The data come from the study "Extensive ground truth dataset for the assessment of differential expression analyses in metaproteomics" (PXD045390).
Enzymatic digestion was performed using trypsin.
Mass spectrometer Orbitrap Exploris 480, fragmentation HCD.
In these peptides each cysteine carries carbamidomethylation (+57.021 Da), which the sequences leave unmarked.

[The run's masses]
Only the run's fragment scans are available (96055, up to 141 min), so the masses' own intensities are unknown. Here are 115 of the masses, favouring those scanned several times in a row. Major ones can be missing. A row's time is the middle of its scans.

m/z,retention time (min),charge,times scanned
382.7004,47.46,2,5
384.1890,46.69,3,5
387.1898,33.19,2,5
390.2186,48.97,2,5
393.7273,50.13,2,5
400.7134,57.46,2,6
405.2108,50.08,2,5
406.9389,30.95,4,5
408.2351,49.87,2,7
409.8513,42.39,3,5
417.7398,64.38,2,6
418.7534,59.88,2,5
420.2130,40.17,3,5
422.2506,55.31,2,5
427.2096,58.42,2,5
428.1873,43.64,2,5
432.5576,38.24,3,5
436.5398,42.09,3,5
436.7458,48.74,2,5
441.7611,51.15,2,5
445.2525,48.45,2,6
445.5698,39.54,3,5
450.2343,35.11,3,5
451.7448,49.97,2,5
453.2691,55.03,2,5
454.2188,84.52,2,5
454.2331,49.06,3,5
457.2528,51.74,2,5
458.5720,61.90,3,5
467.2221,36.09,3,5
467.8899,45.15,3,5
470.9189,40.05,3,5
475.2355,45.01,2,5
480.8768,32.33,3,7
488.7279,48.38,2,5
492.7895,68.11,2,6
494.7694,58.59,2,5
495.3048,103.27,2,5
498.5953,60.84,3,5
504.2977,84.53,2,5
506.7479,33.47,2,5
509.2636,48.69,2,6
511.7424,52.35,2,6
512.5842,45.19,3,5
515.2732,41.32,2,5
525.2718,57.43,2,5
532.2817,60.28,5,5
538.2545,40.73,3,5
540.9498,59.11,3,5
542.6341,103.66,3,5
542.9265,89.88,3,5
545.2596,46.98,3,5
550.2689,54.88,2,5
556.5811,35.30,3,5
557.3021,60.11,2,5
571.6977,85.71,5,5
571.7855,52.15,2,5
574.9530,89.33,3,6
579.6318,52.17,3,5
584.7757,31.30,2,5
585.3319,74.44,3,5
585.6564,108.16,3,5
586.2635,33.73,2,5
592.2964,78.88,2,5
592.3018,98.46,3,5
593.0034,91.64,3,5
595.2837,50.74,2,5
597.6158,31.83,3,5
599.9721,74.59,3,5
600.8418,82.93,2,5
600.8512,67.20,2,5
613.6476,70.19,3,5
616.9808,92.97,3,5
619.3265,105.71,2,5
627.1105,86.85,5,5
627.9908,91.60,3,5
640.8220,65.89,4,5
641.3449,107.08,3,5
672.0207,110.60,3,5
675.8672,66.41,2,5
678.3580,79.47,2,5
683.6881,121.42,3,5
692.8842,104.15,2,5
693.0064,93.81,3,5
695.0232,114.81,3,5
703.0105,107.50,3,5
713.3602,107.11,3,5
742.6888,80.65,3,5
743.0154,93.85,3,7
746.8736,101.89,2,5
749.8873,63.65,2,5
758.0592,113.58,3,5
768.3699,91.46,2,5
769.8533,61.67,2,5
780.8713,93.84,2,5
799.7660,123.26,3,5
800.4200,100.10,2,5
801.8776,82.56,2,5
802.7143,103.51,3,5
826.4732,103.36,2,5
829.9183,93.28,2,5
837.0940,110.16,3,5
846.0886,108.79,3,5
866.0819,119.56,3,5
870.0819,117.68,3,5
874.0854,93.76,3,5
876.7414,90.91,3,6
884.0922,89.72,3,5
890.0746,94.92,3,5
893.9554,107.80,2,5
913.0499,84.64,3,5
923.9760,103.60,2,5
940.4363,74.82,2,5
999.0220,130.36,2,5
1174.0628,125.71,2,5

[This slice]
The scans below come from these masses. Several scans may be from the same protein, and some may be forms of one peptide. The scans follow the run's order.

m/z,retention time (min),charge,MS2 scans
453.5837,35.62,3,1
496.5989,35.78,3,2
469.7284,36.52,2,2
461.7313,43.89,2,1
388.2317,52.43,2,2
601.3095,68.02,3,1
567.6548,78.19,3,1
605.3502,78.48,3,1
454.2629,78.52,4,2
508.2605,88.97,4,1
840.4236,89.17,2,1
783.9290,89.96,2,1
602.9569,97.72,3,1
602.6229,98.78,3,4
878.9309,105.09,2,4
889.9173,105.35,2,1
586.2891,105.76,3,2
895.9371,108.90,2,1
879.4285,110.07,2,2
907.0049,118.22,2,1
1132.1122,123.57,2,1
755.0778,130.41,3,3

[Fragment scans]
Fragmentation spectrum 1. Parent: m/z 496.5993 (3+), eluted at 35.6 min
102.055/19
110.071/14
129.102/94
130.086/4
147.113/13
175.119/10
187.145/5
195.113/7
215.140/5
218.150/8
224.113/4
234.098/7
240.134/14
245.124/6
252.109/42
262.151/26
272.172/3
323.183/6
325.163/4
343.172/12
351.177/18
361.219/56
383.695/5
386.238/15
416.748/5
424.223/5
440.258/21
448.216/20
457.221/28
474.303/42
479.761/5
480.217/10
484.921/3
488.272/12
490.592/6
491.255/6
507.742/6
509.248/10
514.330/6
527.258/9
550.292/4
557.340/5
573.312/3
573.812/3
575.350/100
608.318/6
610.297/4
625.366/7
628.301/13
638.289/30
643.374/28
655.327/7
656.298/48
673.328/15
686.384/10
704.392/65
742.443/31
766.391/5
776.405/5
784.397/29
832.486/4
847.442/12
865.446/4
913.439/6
Interpreted peaks:
175.119 y1
262.151 y2
361.219 y3
474.303 y4
575.350 y5
704.392 y6
832.486 y7
416.748 y7^2
573.312 y10^2
343.172 b3
527.258 b5
656.298 b6
784.397 b7
913.439 b8
457.221 b8^2
507.742 b9^2
245.124 y2-17
557.340 y5-18
686.384 y6-18
325.163 b3-18
509.248 b5-18
638.289 b6-18
383.695 b7-18^2
448.216 b8-18^2
102.055 a1
628.301 a6
490.592 parent-18^3
187.145 int(TL-28)
215.140 int(TL)
573.812 y10^2 iso1
Suggested sequence: EGRPSEKETLVSR (prob. 0.99)
Protein: Polyribonucleotide nucleotidyltransferase (pnp, Q1MN44, Rhizobium johnstonii)

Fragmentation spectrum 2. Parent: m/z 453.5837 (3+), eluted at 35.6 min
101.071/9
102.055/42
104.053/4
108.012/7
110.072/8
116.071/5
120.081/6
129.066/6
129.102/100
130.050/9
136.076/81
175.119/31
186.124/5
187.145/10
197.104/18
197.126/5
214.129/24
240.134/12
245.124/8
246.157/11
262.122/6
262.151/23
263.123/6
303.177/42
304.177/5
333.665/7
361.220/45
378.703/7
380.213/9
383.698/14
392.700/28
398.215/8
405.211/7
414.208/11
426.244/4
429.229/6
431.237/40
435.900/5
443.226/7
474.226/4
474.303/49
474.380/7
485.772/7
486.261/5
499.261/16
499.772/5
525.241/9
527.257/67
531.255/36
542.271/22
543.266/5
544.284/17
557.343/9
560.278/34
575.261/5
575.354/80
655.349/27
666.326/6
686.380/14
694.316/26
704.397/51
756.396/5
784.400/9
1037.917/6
Against scan 1, the neutral mass is about 129.05 Da lighter. Shared peaks include that scan's y1, y2, y3, y4, y5 and y6. Shifted by that mass: that scan's b3 to 214.129 (b2 here), b5 to 398.215 (b4 here), b6 to 527.257 (b5 here), b7 to 655.349 (b6 here), b8 to 784.400 (b7 here).
Interpreted peaks:
175.119 y1
262.151 y2
361.220 y3
474.303 y4
575.354 y5
704.397 y6
214.129 b2
398.215 b4
527.257 b5
655.349 b6
784.400 b7
392.700 b7^2
443.226 b8^2
499.772 b9^2
245.124 y2-17
557.343 y5-18
686.380 y6-18
197.104 b2-17
383.698 b7-18^2
499.261 a5
756.396 a7
102.055 imm(E)
Suggested sequence: GRPSEKETLVSR (prob. 0.99)
Protein: Polyribonucleotide nucleotidyltransferase (pnp, Q1MN44, Rhizobium johnstonii)

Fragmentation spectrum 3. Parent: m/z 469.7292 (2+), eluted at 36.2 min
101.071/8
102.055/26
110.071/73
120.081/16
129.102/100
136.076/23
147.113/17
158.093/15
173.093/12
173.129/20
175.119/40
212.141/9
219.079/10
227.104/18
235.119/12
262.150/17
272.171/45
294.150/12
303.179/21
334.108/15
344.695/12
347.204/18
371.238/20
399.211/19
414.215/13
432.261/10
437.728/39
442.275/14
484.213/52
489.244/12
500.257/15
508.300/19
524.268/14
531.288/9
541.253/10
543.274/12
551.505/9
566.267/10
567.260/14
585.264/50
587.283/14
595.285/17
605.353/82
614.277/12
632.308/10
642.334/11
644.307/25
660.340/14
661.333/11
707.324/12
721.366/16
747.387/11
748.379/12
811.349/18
Interpreted peaks:
175.119 y1
272.171 y2
371.238 y3
508.300 y4
605.353 y5
303.179 y5^2
334.108 b3
158.093 y1-17
437.728 parent-64^2
110.071 imm(H)
Suggested sequence: ADM[Oxidation]PHVPR (prob. 0.98)
Protein: Ribonuclease D (rnd, Q1MIW2, Rhizobium johnstonii)

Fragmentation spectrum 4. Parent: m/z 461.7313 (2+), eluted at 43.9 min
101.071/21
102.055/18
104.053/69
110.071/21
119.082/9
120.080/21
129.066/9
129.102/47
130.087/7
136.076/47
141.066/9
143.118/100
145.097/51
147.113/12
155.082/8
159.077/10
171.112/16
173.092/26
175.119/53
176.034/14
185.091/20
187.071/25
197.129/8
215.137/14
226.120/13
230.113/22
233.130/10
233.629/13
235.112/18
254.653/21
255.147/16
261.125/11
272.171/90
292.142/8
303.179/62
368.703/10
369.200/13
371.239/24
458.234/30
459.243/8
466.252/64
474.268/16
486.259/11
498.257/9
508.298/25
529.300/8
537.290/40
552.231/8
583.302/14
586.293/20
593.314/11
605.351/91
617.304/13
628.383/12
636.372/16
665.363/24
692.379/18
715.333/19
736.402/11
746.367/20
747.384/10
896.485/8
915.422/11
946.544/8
Relative to scan 3, the neutral mass is about 16.00 Da lighter. Shared peaks include that scan's y1, y2, y3, y4, y5 and y5^2.
Interpreted peaks:
175.119 y1
272.171 y2
371.239 y3
508.298 y4
254.653 y4^2
605.351 y5
303.179 y5^2
368.703 y6^2
187.071 b2
255.147 y2-17
159.077 a2
104.053 imm(M)
110.071 imm(H)
Suggested sequence: ADMPHVPR (prob. 0.99)
Protein: Ribonuclease D (rnd, Q1MIW2, Rhizobium johnstonii)

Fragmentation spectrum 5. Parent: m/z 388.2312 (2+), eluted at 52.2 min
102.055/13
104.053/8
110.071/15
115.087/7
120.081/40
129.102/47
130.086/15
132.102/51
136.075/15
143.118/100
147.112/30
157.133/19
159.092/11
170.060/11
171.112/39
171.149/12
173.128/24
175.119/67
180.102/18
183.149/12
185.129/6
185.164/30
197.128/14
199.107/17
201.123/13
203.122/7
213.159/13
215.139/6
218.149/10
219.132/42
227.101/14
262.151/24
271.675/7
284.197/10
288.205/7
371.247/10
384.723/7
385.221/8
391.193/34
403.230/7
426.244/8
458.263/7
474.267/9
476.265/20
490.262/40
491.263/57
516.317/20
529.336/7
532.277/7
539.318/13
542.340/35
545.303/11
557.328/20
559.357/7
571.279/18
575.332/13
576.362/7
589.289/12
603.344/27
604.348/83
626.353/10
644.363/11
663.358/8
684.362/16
Interpreted peaks:
132.102 y1
219.132 y2
458.263 b4
557.328 b5
644.363 b6
201.123 y2-18
539.318 b5-18
626.353 b6-18
529.336 a5
102.055 imm(E)
Suggested sequence: KVETVSL (prob. 0.85)
Protein: Ribonuclease D (rnd, Q1MIW2, Rhizobium johnstonii)

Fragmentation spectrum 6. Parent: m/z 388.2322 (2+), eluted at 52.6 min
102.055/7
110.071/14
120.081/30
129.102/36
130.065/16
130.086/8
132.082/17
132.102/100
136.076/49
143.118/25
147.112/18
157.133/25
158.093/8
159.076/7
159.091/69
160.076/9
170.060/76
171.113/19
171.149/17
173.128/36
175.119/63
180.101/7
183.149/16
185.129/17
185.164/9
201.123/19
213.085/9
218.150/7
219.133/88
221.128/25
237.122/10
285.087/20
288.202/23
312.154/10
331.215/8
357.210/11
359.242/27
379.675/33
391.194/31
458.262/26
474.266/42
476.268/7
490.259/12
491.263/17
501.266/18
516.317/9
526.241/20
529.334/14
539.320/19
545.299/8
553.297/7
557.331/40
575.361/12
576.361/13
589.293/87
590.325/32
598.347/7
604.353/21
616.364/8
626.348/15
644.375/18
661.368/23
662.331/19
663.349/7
The same precursor as scan 5 and at about the same time. Shared peaks include scan 5's b4, b5, y1 and y2.
Interpreted peaks:
132.102 y1
219.133 y2
357.210 b3
458.262 b4
557.331 b5
201.123 y2-18
539.320 b5-18
626.348 b6-18
529.334 a5
102.055 imm(E)
Suggested sequence: KVETVSL (prob. 0.90)
Protein: Ribonuclease D (rnd, Q1MIW2, Rhizobium johnstonii)

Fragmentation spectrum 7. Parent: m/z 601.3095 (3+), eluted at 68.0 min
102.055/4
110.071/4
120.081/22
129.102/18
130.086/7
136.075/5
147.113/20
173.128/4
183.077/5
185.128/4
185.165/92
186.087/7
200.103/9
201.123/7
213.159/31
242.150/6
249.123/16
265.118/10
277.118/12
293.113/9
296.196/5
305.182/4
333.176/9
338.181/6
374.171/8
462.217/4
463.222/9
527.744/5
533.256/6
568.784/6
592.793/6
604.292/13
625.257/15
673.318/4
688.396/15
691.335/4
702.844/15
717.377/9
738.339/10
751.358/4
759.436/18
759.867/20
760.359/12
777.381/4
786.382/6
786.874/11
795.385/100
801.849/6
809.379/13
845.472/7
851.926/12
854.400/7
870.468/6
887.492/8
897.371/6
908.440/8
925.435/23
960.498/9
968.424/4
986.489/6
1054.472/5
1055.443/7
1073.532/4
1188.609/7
Interpreted peaks:
147.113 y1
333.176 y3
462.217 y4
533.256 y5
604.292 y6
717.377 y7
845.472 y8
960.498 y9
1188.609 y11
702.844 y13^2
759.867 y14^2
795.385 y15^2
851.926 y16^2
213.159 b2
129.102 y1-18
130.086 y1-17
751.358 y14-17^2
786.382 y15-18^2
786.874 y15-17^2
185.165 a2
185.128 int(IA)
186.087 int(AN)
102.055 imm(E)
Suggested sequence: VIANSEDLDKIAAEGEK (prob. 0.99)
Protein: Ribonuclease D (rnd, Q1MIW2, Rhizobium johnstonii)

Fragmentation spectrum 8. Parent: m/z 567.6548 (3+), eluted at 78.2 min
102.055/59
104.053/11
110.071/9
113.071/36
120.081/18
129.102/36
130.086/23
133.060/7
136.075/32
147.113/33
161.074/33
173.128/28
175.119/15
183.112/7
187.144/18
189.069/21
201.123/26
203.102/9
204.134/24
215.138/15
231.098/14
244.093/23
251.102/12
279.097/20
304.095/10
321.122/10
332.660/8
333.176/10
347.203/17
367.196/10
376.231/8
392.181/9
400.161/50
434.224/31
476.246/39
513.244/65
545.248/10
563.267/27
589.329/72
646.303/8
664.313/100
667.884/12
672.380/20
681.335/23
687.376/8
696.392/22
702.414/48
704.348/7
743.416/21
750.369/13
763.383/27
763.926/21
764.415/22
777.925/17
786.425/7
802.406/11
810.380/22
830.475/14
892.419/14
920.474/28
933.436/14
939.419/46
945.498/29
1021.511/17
Interpreted peaks:
147.113 y1
367.196 y3
376.231 b6^2
667.884 b11^2
696.392 b12^2
777.925 b13^2
129.102 y1-18
130.086 y1-17
201.123 a2
102.055 imm(E)
120.081 imm(F)
136.075 imm(Y)
Suggested sequence: IDRPIRPLFPEGYK (prob. 0.60)
Protein: Polyribonucleotide nucleotidyltransferase (pnp, Q1MN44, Rhizobium johnstonii), if the peptide is right

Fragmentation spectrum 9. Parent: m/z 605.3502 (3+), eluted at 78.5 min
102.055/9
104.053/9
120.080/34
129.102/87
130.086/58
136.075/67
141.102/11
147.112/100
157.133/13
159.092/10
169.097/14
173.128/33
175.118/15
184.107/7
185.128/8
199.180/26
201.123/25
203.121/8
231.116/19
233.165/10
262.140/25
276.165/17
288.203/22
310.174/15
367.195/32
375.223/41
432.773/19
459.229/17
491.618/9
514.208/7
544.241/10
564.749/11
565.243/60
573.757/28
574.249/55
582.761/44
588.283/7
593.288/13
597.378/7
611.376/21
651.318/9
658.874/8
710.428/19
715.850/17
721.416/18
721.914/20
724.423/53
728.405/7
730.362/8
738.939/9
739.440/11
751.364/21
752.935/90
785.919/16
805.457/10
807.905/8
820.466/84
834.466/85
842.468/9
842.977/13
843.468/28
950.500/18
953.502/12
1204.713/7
Interpreted peaks:
147.112 y1
310.174 y2
367.195 y3
593.288 y5
950.500 y8
658.874 y11^2
491.618 y12^3
432.773 b7^2
611.376 b10^2
724.423 b12^2
752.935 b13^2
834.466 b14^2
129.102 y1-18
130.086 y1-17
728.405 y12-17^2
785.919 y13-17^2
842.468 y14-17^2
1204.713 b10-17
199.180 a2
102.055 imm(E)
120.080 imm(F)
136.075 imm(Y)
842.977 y14-17^2 iso1
Suggested sequence: LIDRPIRPLFPEGYK (prob. 0.90)
Protein: Polyribonucleotide nucleotidyltransferase (pnp, Q1MN44, Rhizobium johnstonii)

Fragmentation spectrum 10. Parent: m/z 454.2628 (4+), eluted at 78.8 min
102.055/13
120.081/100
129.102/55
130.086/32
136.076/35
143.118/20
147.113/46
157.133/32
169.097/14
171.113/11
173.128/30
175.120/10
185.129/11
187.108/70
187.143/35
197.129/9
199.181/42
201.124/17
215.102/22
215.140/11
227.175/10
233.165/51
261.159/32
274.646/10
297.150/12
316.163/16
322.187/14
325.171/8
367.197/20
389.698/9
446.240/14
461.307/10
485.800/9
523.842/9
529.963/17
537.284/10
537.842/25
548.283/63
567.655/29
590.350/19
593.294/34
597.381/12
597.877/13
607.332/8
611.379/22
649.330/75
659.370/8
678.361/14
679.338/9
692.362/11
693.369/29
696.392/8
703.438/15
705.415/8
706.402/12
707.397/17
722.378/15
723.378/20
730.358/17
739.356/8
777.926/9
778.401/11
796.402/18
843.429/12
Same neutral mass as scan 9, at another charge and at about the same time. The peaks in common include that scan's b10^2, y1, y3 and y5.
Interpreted peaks:
147.113 y1
367.197 y3
593.294 y5
297.150 y5^2
529.963 y13^3
567.655 y14^3
227.175 b2
537.842 b9^2
611.379 b10^2
129.102 y1-18
130.086 y1-17
199.181 a2
102.055 imm(E)
120.081 imm(F)
136.076 imm(Y)
Suggested sequence: LIDRPIRPLFPEGYK (prob. 0.90)
Protein: Polyribonucleotide nucleotidyltransferase (pnp, Q1MN44, Rhizobium johnstonii)
Probably mixed in: TIRPM[Oxidation]DLPAVIESVKK [z=4] - b2 215.140, y4 461.307, y5 590.350, y6 703.438, b6 730.358

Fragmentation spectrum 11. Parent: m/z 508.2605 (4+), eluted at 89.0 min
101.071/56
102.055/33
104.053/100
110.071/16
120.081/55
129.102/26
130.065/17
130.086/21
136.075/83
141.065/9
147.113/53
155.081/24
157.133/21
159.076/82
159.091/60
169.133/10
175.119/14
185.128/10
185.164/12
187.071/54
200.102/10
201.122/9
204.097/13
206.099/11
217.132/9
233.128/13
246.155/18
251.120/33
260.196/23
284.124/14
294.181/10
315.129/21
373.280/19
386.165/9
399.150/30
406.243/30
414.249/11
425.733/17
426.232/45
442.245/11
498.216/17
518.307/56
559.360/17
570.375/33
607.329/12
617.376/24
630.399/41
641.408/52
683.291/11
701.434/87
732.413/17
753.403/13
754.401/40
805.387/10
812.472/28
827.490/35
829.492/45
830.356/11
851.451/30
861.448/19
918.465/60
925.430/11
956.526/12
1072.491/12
Interpreted peaks:
147.113 y1
260.196 y2
570.375 y5
641.408 y6
827.490 y7
414.249 y7^2
956.526 y8
129.102 y1-18
130.086 y1-17
251.120 a2
102.055 imm(E)
104.053 imm(M)
110.071 imm(H)
120.081 imm(F)
159.091 imm(W)
Suggested sequence: MFDTHTVEIEWAGRPLK (prob. 0.90)
Protein: Polyribonucleotide nucleotidyltransferase (pnp, Q1MN44, Rhizobium johnstonii)
Probably mixed in: DAQAAWLLK [z=2] - b2 187.071, b3 315.129, y3 373.280, b4 386.165, y4 559.360, y5 630.399, y6 701.434, y7 829.492

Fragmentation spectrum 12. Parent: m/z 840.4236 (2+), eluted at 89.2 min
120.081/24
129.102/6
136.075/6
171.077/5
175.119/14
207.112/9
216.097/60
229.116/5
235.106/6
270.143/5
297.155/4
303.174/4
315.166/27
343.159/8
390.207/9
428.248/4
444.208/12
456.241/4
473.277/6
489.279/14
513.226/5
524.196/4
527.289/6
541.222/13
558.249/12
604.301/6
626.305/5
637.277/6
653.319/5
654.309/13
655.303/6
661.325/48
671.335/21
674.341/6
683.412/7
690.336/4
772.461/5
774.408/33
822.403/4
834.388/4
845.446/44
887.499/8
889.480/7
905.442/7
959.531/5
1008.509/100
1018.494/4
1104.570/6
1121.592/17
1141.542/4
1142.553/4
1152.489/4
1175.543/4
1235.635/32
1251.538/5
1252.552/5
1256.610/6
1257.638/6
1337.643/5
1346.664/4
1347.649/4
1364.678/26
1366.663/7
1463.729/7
Interpreted peaks: -
Suggested sequence: none found

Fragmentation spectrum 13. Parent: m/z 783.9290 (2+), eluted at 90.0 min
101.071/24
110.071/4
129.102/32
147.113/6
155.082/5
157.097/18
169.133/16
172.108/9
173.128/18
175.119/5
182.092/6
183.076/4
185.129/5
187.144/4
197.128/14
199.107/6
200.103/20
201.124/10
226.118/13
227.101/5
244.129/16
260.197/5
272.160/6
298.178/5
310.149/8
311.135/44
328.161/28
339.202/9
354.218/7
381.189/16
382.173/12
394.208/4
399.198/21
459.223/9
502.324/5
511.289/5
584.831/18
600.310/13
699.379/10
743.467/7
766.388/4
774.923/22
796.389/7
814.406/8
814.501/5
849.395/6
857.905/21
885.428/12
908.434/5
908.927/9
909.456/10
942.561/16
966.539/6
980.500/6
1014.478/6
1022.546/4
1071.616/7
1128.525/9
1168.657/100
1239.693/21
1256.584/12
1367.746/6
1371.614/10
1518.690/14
Interpreted peaks:
147.113 y1
260.197 y2
502.324 y4
743.467 y7
814.501 y8
942.561 y10
1168.657 y12
584.831 y12^2
1239.693 y13
1367.746 y14
200.103 b2
328.161 b3
399.198 b4
129.102 y1-18
182.092 b2-18
183.076 b2-17
310.149 b3-18
311.135 b3-17
381.189 b4-18
382.173 b4-17
101.071 a1
172.108 a2
774.923 parent-18^2
199.107 int(PE-28)
227.101 int(PE)
Suggested sequence: QAQAPEGAAAAVELLK (prob. 0.99)
Protein: Ribonuclease D (rnd, Q1MIW2, Rhizobium johnstonii)

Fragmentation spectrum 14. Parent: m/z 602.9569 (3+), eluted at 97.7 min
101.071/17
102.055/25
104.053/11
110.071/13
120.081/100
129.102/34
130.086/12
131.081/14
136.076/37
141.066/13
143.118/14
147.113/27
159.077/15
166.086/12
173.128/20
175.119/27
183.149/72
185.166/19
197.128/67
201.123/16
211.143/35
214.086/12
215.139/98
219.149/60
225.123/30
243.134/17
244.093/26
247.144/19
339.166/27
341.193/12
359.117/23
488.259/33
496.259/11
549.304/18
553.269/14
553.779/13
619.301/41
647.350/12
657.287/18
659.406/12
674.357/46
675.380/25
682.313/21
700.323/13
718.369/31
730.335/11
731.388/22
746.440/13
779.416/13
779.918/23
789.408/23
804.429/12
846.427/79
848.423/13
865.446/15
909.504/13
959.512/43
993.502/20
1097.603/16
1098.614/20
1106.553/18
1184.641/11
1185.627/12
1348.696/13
Interpreted peaks:
147.113 y1
341.193 y3
488.259 y4
619.301 y5
718.369 y6
789.408 y7
846.427 y8
959.512 y9
1106.553 y10
553.779 y10^2
243.134 b2
700.323 b6
129.102 y1-18
130.086 y1-17
225.123 b2-18
339.166 b3-18
682.313 b6-18
102.055 a1
215.139 a2
244.093 int(NE)
359.117 int(NED)
104.053 imm(M)
110.071 imm(H)
120.081 imm(F)
Suggested sequence: ELNEDVM[Oxidation]LGAVMFGHK with an M+1 precursor (prob. 0.99)
Protein: Polyribonucleotide nucleotidyltransferase (pnp, Q1MN44, Rhizobium johnstonii)

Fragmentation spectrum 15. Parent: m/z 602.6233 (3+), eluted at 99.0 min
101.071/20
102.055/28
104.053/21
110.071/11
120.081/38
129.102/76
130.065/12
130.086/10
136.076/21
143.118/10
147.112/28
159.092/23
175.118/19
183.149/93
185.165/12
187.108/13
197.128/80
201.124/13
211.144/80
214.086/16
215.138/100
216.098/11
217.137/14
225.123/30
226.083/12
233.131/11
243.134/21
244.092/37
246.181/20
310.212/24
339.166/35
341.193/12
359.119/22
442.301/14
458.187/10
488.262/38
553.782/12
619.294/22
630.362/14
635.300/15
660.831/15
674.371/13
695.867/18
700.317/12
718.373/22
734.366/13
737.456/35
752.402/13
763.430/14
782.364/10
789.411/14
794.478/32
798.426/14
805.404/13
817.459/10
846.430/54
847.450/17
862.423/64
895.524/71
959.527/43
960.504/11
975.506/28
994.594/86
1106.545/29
Interpreted peaks:
147.112 y1
341.193 y3
488.262 y4
635.300 y5
734.366 y6
805.404 y7
862.423 y8
975.506 y9
1106.545 y10
553.782 y10^2
660.831 y12^2
782.364 y14^2
243.134 b2
700.317 b6
129.102 y1-18
130.086 y1-17
798.426 y8-64
225.123 b2-18
339.166 b3-18
102.055 a1
215.138 a2
359.119 int(NED)
458.187 int(NEDV)
104.053 imm(M)
110.071 imm(H)
120.081 imm(F)
Suggested sequence: ELNEDVMLGAVM[Oxidation]FGHK (prob. 0.90); alternatively ELNEDVM[Oxidation]LGAVMFGHK (prob. 0.10)
Protein: Polyribonucleotide nucleotidyltransferase (pnp, Q1MN44, Rhizobium johnstonii)

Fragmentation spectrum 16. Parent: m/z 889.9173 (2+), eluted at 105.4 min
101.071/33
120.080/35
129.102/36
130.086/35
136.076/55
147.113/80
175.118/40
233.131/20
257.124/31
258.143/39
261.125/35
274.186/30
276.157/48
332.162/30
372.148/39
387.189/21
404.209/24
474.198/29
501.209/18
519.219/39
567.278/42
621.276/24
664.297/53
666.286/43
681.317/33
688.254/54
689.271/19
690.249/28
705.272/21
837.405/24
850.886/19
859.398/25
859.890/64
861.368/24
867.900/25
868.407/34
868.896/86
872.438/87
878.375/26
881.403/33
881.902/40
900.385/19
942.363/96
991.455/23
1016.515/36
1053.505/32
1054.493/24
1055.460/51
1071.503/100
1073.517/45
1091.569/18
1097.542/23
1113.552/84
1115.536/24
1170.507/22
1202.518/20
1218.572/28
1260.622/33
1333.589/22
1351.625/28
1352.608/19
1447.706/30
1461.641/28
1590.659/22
Interpreted peaks: -
Suggested sequence: no confident match

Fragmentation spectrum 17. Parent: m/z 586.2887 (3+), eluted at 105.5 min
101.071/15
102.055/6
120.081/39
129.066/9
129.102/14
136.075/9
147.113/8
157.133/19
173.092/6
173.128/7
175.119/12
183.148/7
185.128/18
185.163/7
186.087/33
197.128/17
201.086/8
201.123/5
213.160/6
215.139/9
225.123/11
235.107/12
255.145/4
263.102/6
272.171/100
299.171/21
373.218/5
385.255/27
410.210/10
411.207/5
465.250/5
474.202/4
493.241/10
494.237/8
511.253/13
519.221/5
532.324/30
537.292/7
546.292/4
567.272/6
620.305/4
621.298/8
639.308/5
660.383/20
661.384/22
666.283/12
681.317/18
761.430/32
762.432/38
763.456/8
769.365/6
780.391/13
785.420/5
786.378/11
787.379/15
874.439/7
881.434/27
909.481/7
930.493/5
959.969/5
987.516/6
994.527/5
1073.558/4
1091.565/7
Interpreted peaks:
147.113 y1
567.272 y4
681.317 y5
780.391 y6
881.434 y7
994.527 y8
1091.565 y9
546.292 y9^2
129.066 b2
519.221 b5
666.283 b6
129.102 y1-18
1073.558 y9-18
537.292 y9-18^2
101.071 a2
102.055 imm(E)
120.081 imm(F)
136.075 imm(Y)
Suggested sequence: AGQDFFPLTVNYQEK (prob. 0.99)
Protein: Polyribonucleotide nucleotidyltransferase (pnp, Q1MN44, Rhizobium johnstonii)

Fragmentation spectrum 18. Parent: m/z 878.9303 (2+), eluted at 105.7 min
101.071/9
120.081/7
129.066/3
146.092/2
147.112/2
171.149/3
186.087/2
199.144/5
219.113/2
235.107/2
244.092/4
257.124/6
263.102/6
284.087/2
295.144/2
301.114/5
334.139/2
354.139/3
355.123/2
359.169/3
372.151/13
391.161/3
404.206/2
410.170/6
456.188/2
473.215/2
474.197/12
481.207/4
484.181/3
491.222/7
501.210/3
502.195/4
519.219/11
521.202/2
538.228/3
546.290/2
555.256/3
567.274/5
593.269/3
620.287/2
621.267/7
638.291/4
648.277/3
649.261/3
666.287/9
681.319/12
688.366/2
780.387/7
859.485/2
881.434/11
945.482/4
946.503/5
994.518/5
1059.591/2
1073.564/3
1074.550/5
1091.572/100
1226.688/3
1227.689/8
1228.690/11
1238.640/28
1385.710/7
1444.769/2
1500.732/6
Same neutral mass as scan 17, at another charge and at about the same time. The peaks in common include scan 17's y1, y4, y5, y6, y7, y8, y9 and y9^2.
Interpreted peaks:
147.112 y1
567.274 y4
681.319 y5
780.387 y6
881.434 y7
994.518 y8
1091.572 y9
546.290 y9^2
1238.640 y10
1385.710 y11
1500.732 y12
129.066 b2
257.124 b3
372.151 b4
519.219 b5
666.287 b6
1073.564 y9-18
1074.550 y9-17
354.139 b4-18
355.123 b4-17
501.210 b5-18
502.195 b5-17
648.277 b6-18
649.261 b6-17
101.071 a2
491.222 a5
638.291 a6
186.087 int(GQ)
235.107 int(DF-28)
244.092 int(QD)
263.102 int(DF)
295.144 int(FF)
301.114 int(GQD)
391.161 int(QDF)
410.170 int(DFF)
538.228 int(QDFF)
688.366 int(PLTVNY)
120.081 imm(F)
Suggested sequence: AGQDFFPLTVNYQEK (prob. 0.99)
Protein: Polyribonucleotide nucleotidyltransferase (pnp, Q1MN44, Rhizobium johnstonii)

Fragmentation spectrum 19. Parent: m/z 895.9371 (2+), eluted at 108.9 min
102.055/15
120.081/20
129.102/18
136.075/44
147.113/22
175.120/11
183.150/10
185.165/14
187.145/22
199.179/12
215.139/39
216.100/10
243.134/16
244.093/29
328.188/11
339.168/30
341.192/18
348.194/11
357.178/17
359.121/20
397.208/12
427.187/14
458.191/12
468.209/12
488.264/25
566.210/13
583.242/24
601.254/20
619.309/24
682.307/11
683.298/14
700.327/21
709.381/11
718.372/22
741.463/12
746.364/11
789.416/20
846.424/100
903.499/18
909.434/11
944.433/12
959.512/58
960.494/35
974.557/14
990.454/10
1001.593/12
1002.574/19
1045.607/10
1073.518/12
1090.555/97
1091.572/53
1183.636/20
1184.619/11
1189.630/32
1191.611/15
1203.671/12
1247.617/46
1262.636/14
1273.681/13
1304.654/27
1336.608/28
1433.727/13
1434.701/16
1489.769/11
Interpreted peaks:
147.113 y1
341.192 y3
488.264 y4
619.309 y5
718.372 y6
789.416 y7
846.424 y8
959.512 y9
1090.555 y10
1189.630 y11
1304.654 y12
243.134 b2
357.178 b3
601.254 b5
700.327 b6
944.433 b8
129.102 y1-18
1073.518 y10-17
339.168 b3-18
468.209 b4-18
583.242 b5-18
682.307 b6-18
683.298 b6-17
102.055 a1
215.139 a2
216.100 int(NE-28)
244.093 int(NE)
359.121 int(NED)
458.191 int(NEDV)
120.081 imm(F)
Suggested sequence: ELNEDVMLGAVMFGHK with an M+1 precursor (prob. 0.99)
Protein: Polyribonucleotide nucleotidyltransferase (pnp, Q1MN44, Rhizobium johnstonii)

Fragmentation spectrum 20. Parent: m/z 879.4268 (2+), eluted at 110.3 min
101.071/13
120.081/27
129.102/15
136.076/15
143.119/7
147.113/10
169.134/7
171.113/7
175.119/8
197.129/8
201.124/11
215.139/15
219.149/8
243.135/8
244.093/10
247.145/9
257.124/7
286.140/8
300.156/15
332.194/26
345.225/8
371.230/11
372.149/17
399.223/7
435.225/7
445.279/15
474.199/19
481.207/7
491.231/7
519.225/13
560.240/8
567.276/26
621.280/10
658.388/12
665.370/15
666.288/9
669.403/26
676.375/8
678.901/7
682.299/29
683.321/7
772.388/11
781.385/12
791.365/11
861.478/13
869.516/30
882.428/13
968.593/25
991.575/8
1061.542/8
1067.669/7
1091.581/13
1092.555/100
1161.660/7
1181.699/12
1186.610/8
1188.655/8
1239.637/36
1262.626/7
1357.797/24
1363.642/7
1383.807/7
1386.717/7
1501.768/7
Compared with scan 18, this peptide measures about 0.99 Da heavier. The peaks in common include scan 18's b3, b4, b5, b6, y1 and y4. Moved by the same mass: scan 18's y5 to 682.299, y6 to 781.385, y7 to 882.428, y9 to 1092.555, y10 to 1239.637.
Interpreted peaks:
147.113 y1
567.276 y4
682.299 y5
781.385 y6
882.428 y7
1092.555 y9
1239.637 y10
1386.717 y11
257.124 b3
372.149 b4
519.225 b5
666.288 b6
129.102 y1-18
101.071 a2
120.081 imm(F)
136.076 imm(Y)
Suggested sequence: AGQDFFPLTVN[Deamidated]YQEK (prob. 0.99)
Protein: Polyribonucleotide nucleotidyltransferase (pnp, Q1MN44, Rhizobium johnstonii)

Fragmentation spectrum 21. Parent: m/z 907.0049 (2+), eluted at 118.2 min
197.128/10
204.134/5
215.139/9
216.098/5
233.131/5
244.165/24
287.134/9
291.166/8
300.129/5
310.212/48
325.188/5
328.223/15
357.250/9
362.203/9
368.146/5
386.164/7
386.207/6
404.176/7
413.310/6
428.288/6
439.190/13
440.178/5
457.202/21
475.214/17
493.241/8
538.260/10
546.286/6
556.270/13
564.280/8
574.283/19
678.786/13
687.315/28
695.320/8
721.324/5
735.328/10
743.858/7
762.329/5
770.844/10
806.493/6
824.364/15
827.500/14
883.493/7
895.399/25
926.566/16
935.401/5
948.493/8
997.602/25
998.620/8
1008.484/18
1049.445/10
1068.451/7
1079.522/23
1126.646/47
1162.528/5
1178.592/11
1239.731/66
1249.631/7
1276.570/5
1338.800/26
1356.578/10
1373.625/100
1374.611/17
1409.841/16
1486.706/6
Interpreted peaks:
244.165 y2
357.250 y3
428.288 y4
827.500 y8
926.566 y9
997.602 y10
1126.646 y11
1239.731 y12
1338.800 y13
1409.841 y14
404.176 b5
475.214 b6
574.283 b7
386.164 b5-18
457.202 b6-18
556.270 b7-18
546.286 a7
216.098 int(SGA)
287.134 int(NTA)
Suggested sequence: STSGAAVIEAVNTALALPK (prob. 0.99)
Protein: Ribonuclease D (rnd, Q1MIW2, Rhizobium johnstonii)
Probably mixed in: NGQATACHDISSGGLAVALAEMAMASGK [z=3] - y2 204.134, y3 291.166, b3 300.129, y4 362.203, y5 493.241, y6 564.280, y7 695.320, y8 824.364, y9 895.399, y10 1008.484, b10 1068.451, y11 1079.522, y12 1178.592, y13 1249.631

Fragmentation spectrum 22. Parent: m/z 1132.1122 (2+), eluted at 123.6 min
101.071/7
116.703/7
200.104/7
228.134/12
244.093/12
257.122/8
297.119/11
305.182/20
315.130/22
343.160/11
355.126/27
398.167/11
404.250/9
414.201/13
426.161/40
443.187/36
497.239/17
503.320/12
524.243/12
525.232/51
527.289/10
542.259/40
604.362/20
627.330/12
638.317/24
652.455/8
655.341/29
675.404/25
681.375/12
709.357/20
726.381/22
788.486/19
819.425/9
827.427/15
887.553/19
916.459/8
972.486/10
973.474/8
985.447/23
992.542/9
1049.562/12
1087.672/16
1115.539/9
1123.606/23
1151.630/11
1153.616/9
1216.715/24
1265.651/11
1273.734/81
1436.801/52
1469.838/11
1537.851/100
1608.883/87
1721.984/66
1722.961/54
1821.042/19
Interpreted peaks:
305.182 y3
404.250 y4
503.320 y5
604.362 y6
675.404 y7
788.486 y8
887.553 y9
1087.672 y11
1216.715 y12
1273.734 y13
1436.801 y14
1537.851 y15
1608.883 y16
1721.984 y17
1821.042 y18
200.104 b2
315.130 b3
443.187 b5
542.259 b6
655.341 b7
726.381 b8
827.427 b9
297.119 b3-18
355.126 b4-17
426.161 b5-17
524.243 b6-18
525.232 b6-17
638.317 b7-17
709.357 b8-17
972.486 b10-18
973.474 b10-17
101.071 a1
1123.606 parent-17^2
228.134 int(GAV)
244.093 int(ADG)
343.160 int(DGAV)
Suggested sequence: QADGAVLATYGETVVLATVVSAK (prob. 0.99)
Protein: Polyribonucleotide nucleotidyltransferase (pnp, Q1MN44, Rhizobium johnstonii)

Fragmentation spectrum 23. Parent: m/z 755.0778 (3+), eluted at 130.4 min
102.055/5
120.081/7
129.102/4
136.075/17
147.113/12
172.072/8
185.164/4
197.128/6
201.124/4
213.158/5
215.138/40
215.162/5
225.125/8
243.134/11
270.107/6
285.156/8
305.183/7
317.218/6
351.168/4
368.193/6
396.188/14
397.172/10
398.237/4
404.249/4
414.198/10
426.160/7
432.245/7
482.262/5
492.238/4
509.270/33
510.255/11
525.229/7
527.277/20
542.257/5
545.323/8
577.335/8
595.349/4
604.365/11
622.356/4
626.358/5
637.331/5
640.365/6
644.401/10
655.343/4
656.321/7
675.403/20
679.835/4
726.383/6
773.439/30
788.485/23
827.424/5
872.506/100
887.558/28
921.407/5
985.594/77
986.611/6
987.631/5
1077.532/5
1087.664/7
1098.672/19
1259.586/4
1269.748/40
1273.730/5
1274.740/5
The same neutral mass as scan 22, in a different charge state, but 7 min later. Recurring here: scan 22's y3, y4, y6, y7, y8, y9, y11 and y13.
Interpreted peaks:
147.113 y1
305.183 y3
404.249 y4
604.365 y6
675.403 y7
788.485 y8
887.558 y9
986.611 y10
1087.664 y11
1273.730 y13
542.257 b6
655.343 b7
726.383 b8
827.424 b9
129.102 y1-18
201.124 y2-17
426.160 b5-17
525.229 b6-17
637.331 b7-18
1259.586 b13-18
102.055 imm(E)
136.075 imm(Y)
1274.740 y13 iso1
Suggested sequence: QADGAVLATYGETVVLATVVSAK (prob. 0.99)
Protein: Polyribonucleotide nucleotidyltransferase (pnp, Q1MN44, Rhizobium johnstonii)

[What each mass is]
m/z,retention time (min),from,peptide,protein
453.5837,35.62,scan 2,GRPSEKETLVSR,pnp
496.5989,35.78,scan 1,EGRPSEKETLVSR,pnp
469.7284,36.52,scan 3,ADM[Oxidation]PHVPR,rnd
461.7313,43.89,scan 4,ADMPHVPR,rnd
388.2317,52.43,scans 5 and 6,KVETVSL,rnd
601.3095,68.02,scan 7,VIANSEDLDKIAAEGEK,rnd
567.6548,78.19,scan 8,IDRPIRPLFPEGYK (uncertain),"pnp, if the peptide is right"
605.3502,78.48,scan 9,LIDRPIRPLFPEGYK,pnp
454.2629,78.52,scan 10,LIDRPIRPLFPEGYK,pnp
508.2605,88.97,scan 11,MFDTHTVEIEWAGRPLK,pnp
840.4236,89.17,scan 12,unassigned,-
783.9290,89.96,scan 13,QAQAPEGAAAAVELLK,rnd
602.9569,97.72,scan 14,ELNEDVM[Oxidation]LGAVMFGHK with an M+1 precursor,pnp
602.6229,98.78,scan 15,ELNEDVMLGAVM[Oxidation]FGHK (site uncertain),pnp
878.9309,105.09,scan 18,AGQDFFPLTVNYQEK,pnp
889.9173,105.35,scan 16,unassigned,-
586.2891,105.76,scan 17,AGQDFFPLTVNYQEK,pnp
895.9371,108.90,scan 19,ELNEDVMLGAVMFGHK with an M+1 precursor,pnp
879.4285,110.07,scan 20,AGQDFFPLTVN[Deamidated]YQEK,pnp
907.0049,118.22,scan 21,STSGAAVIEAVNTALALPK,rnd
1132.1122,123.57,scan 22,QADGAVLATYGETVVLATVVSAK,pnp
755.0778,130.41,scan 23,QADGAVLATYGETVVLATVVSAK,pnp

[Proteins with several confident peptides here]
- Scans 1, 2, 9, 10, 11, 14, 15, 17, 18, 19, 20, 22 and 23: 7 peptides of Polyribonucleotide nucleotidyltransferase (pnp, Q1MN44, Rhizobium johnstonii). These scans cover residues 1-17, 26-48, 52-66, 81-108 and 195-210 of its 712 residues. Scan 8 may belong here too.
- Scans 3, 4, 5, 6, 7, 13 and 21: 5 peptides of Ribonuclease D (rnd, Q1MIW2, Rhizobium johnstonii). These scans cover residues 267-309, 325-341 and 375-381 of its 381 residues.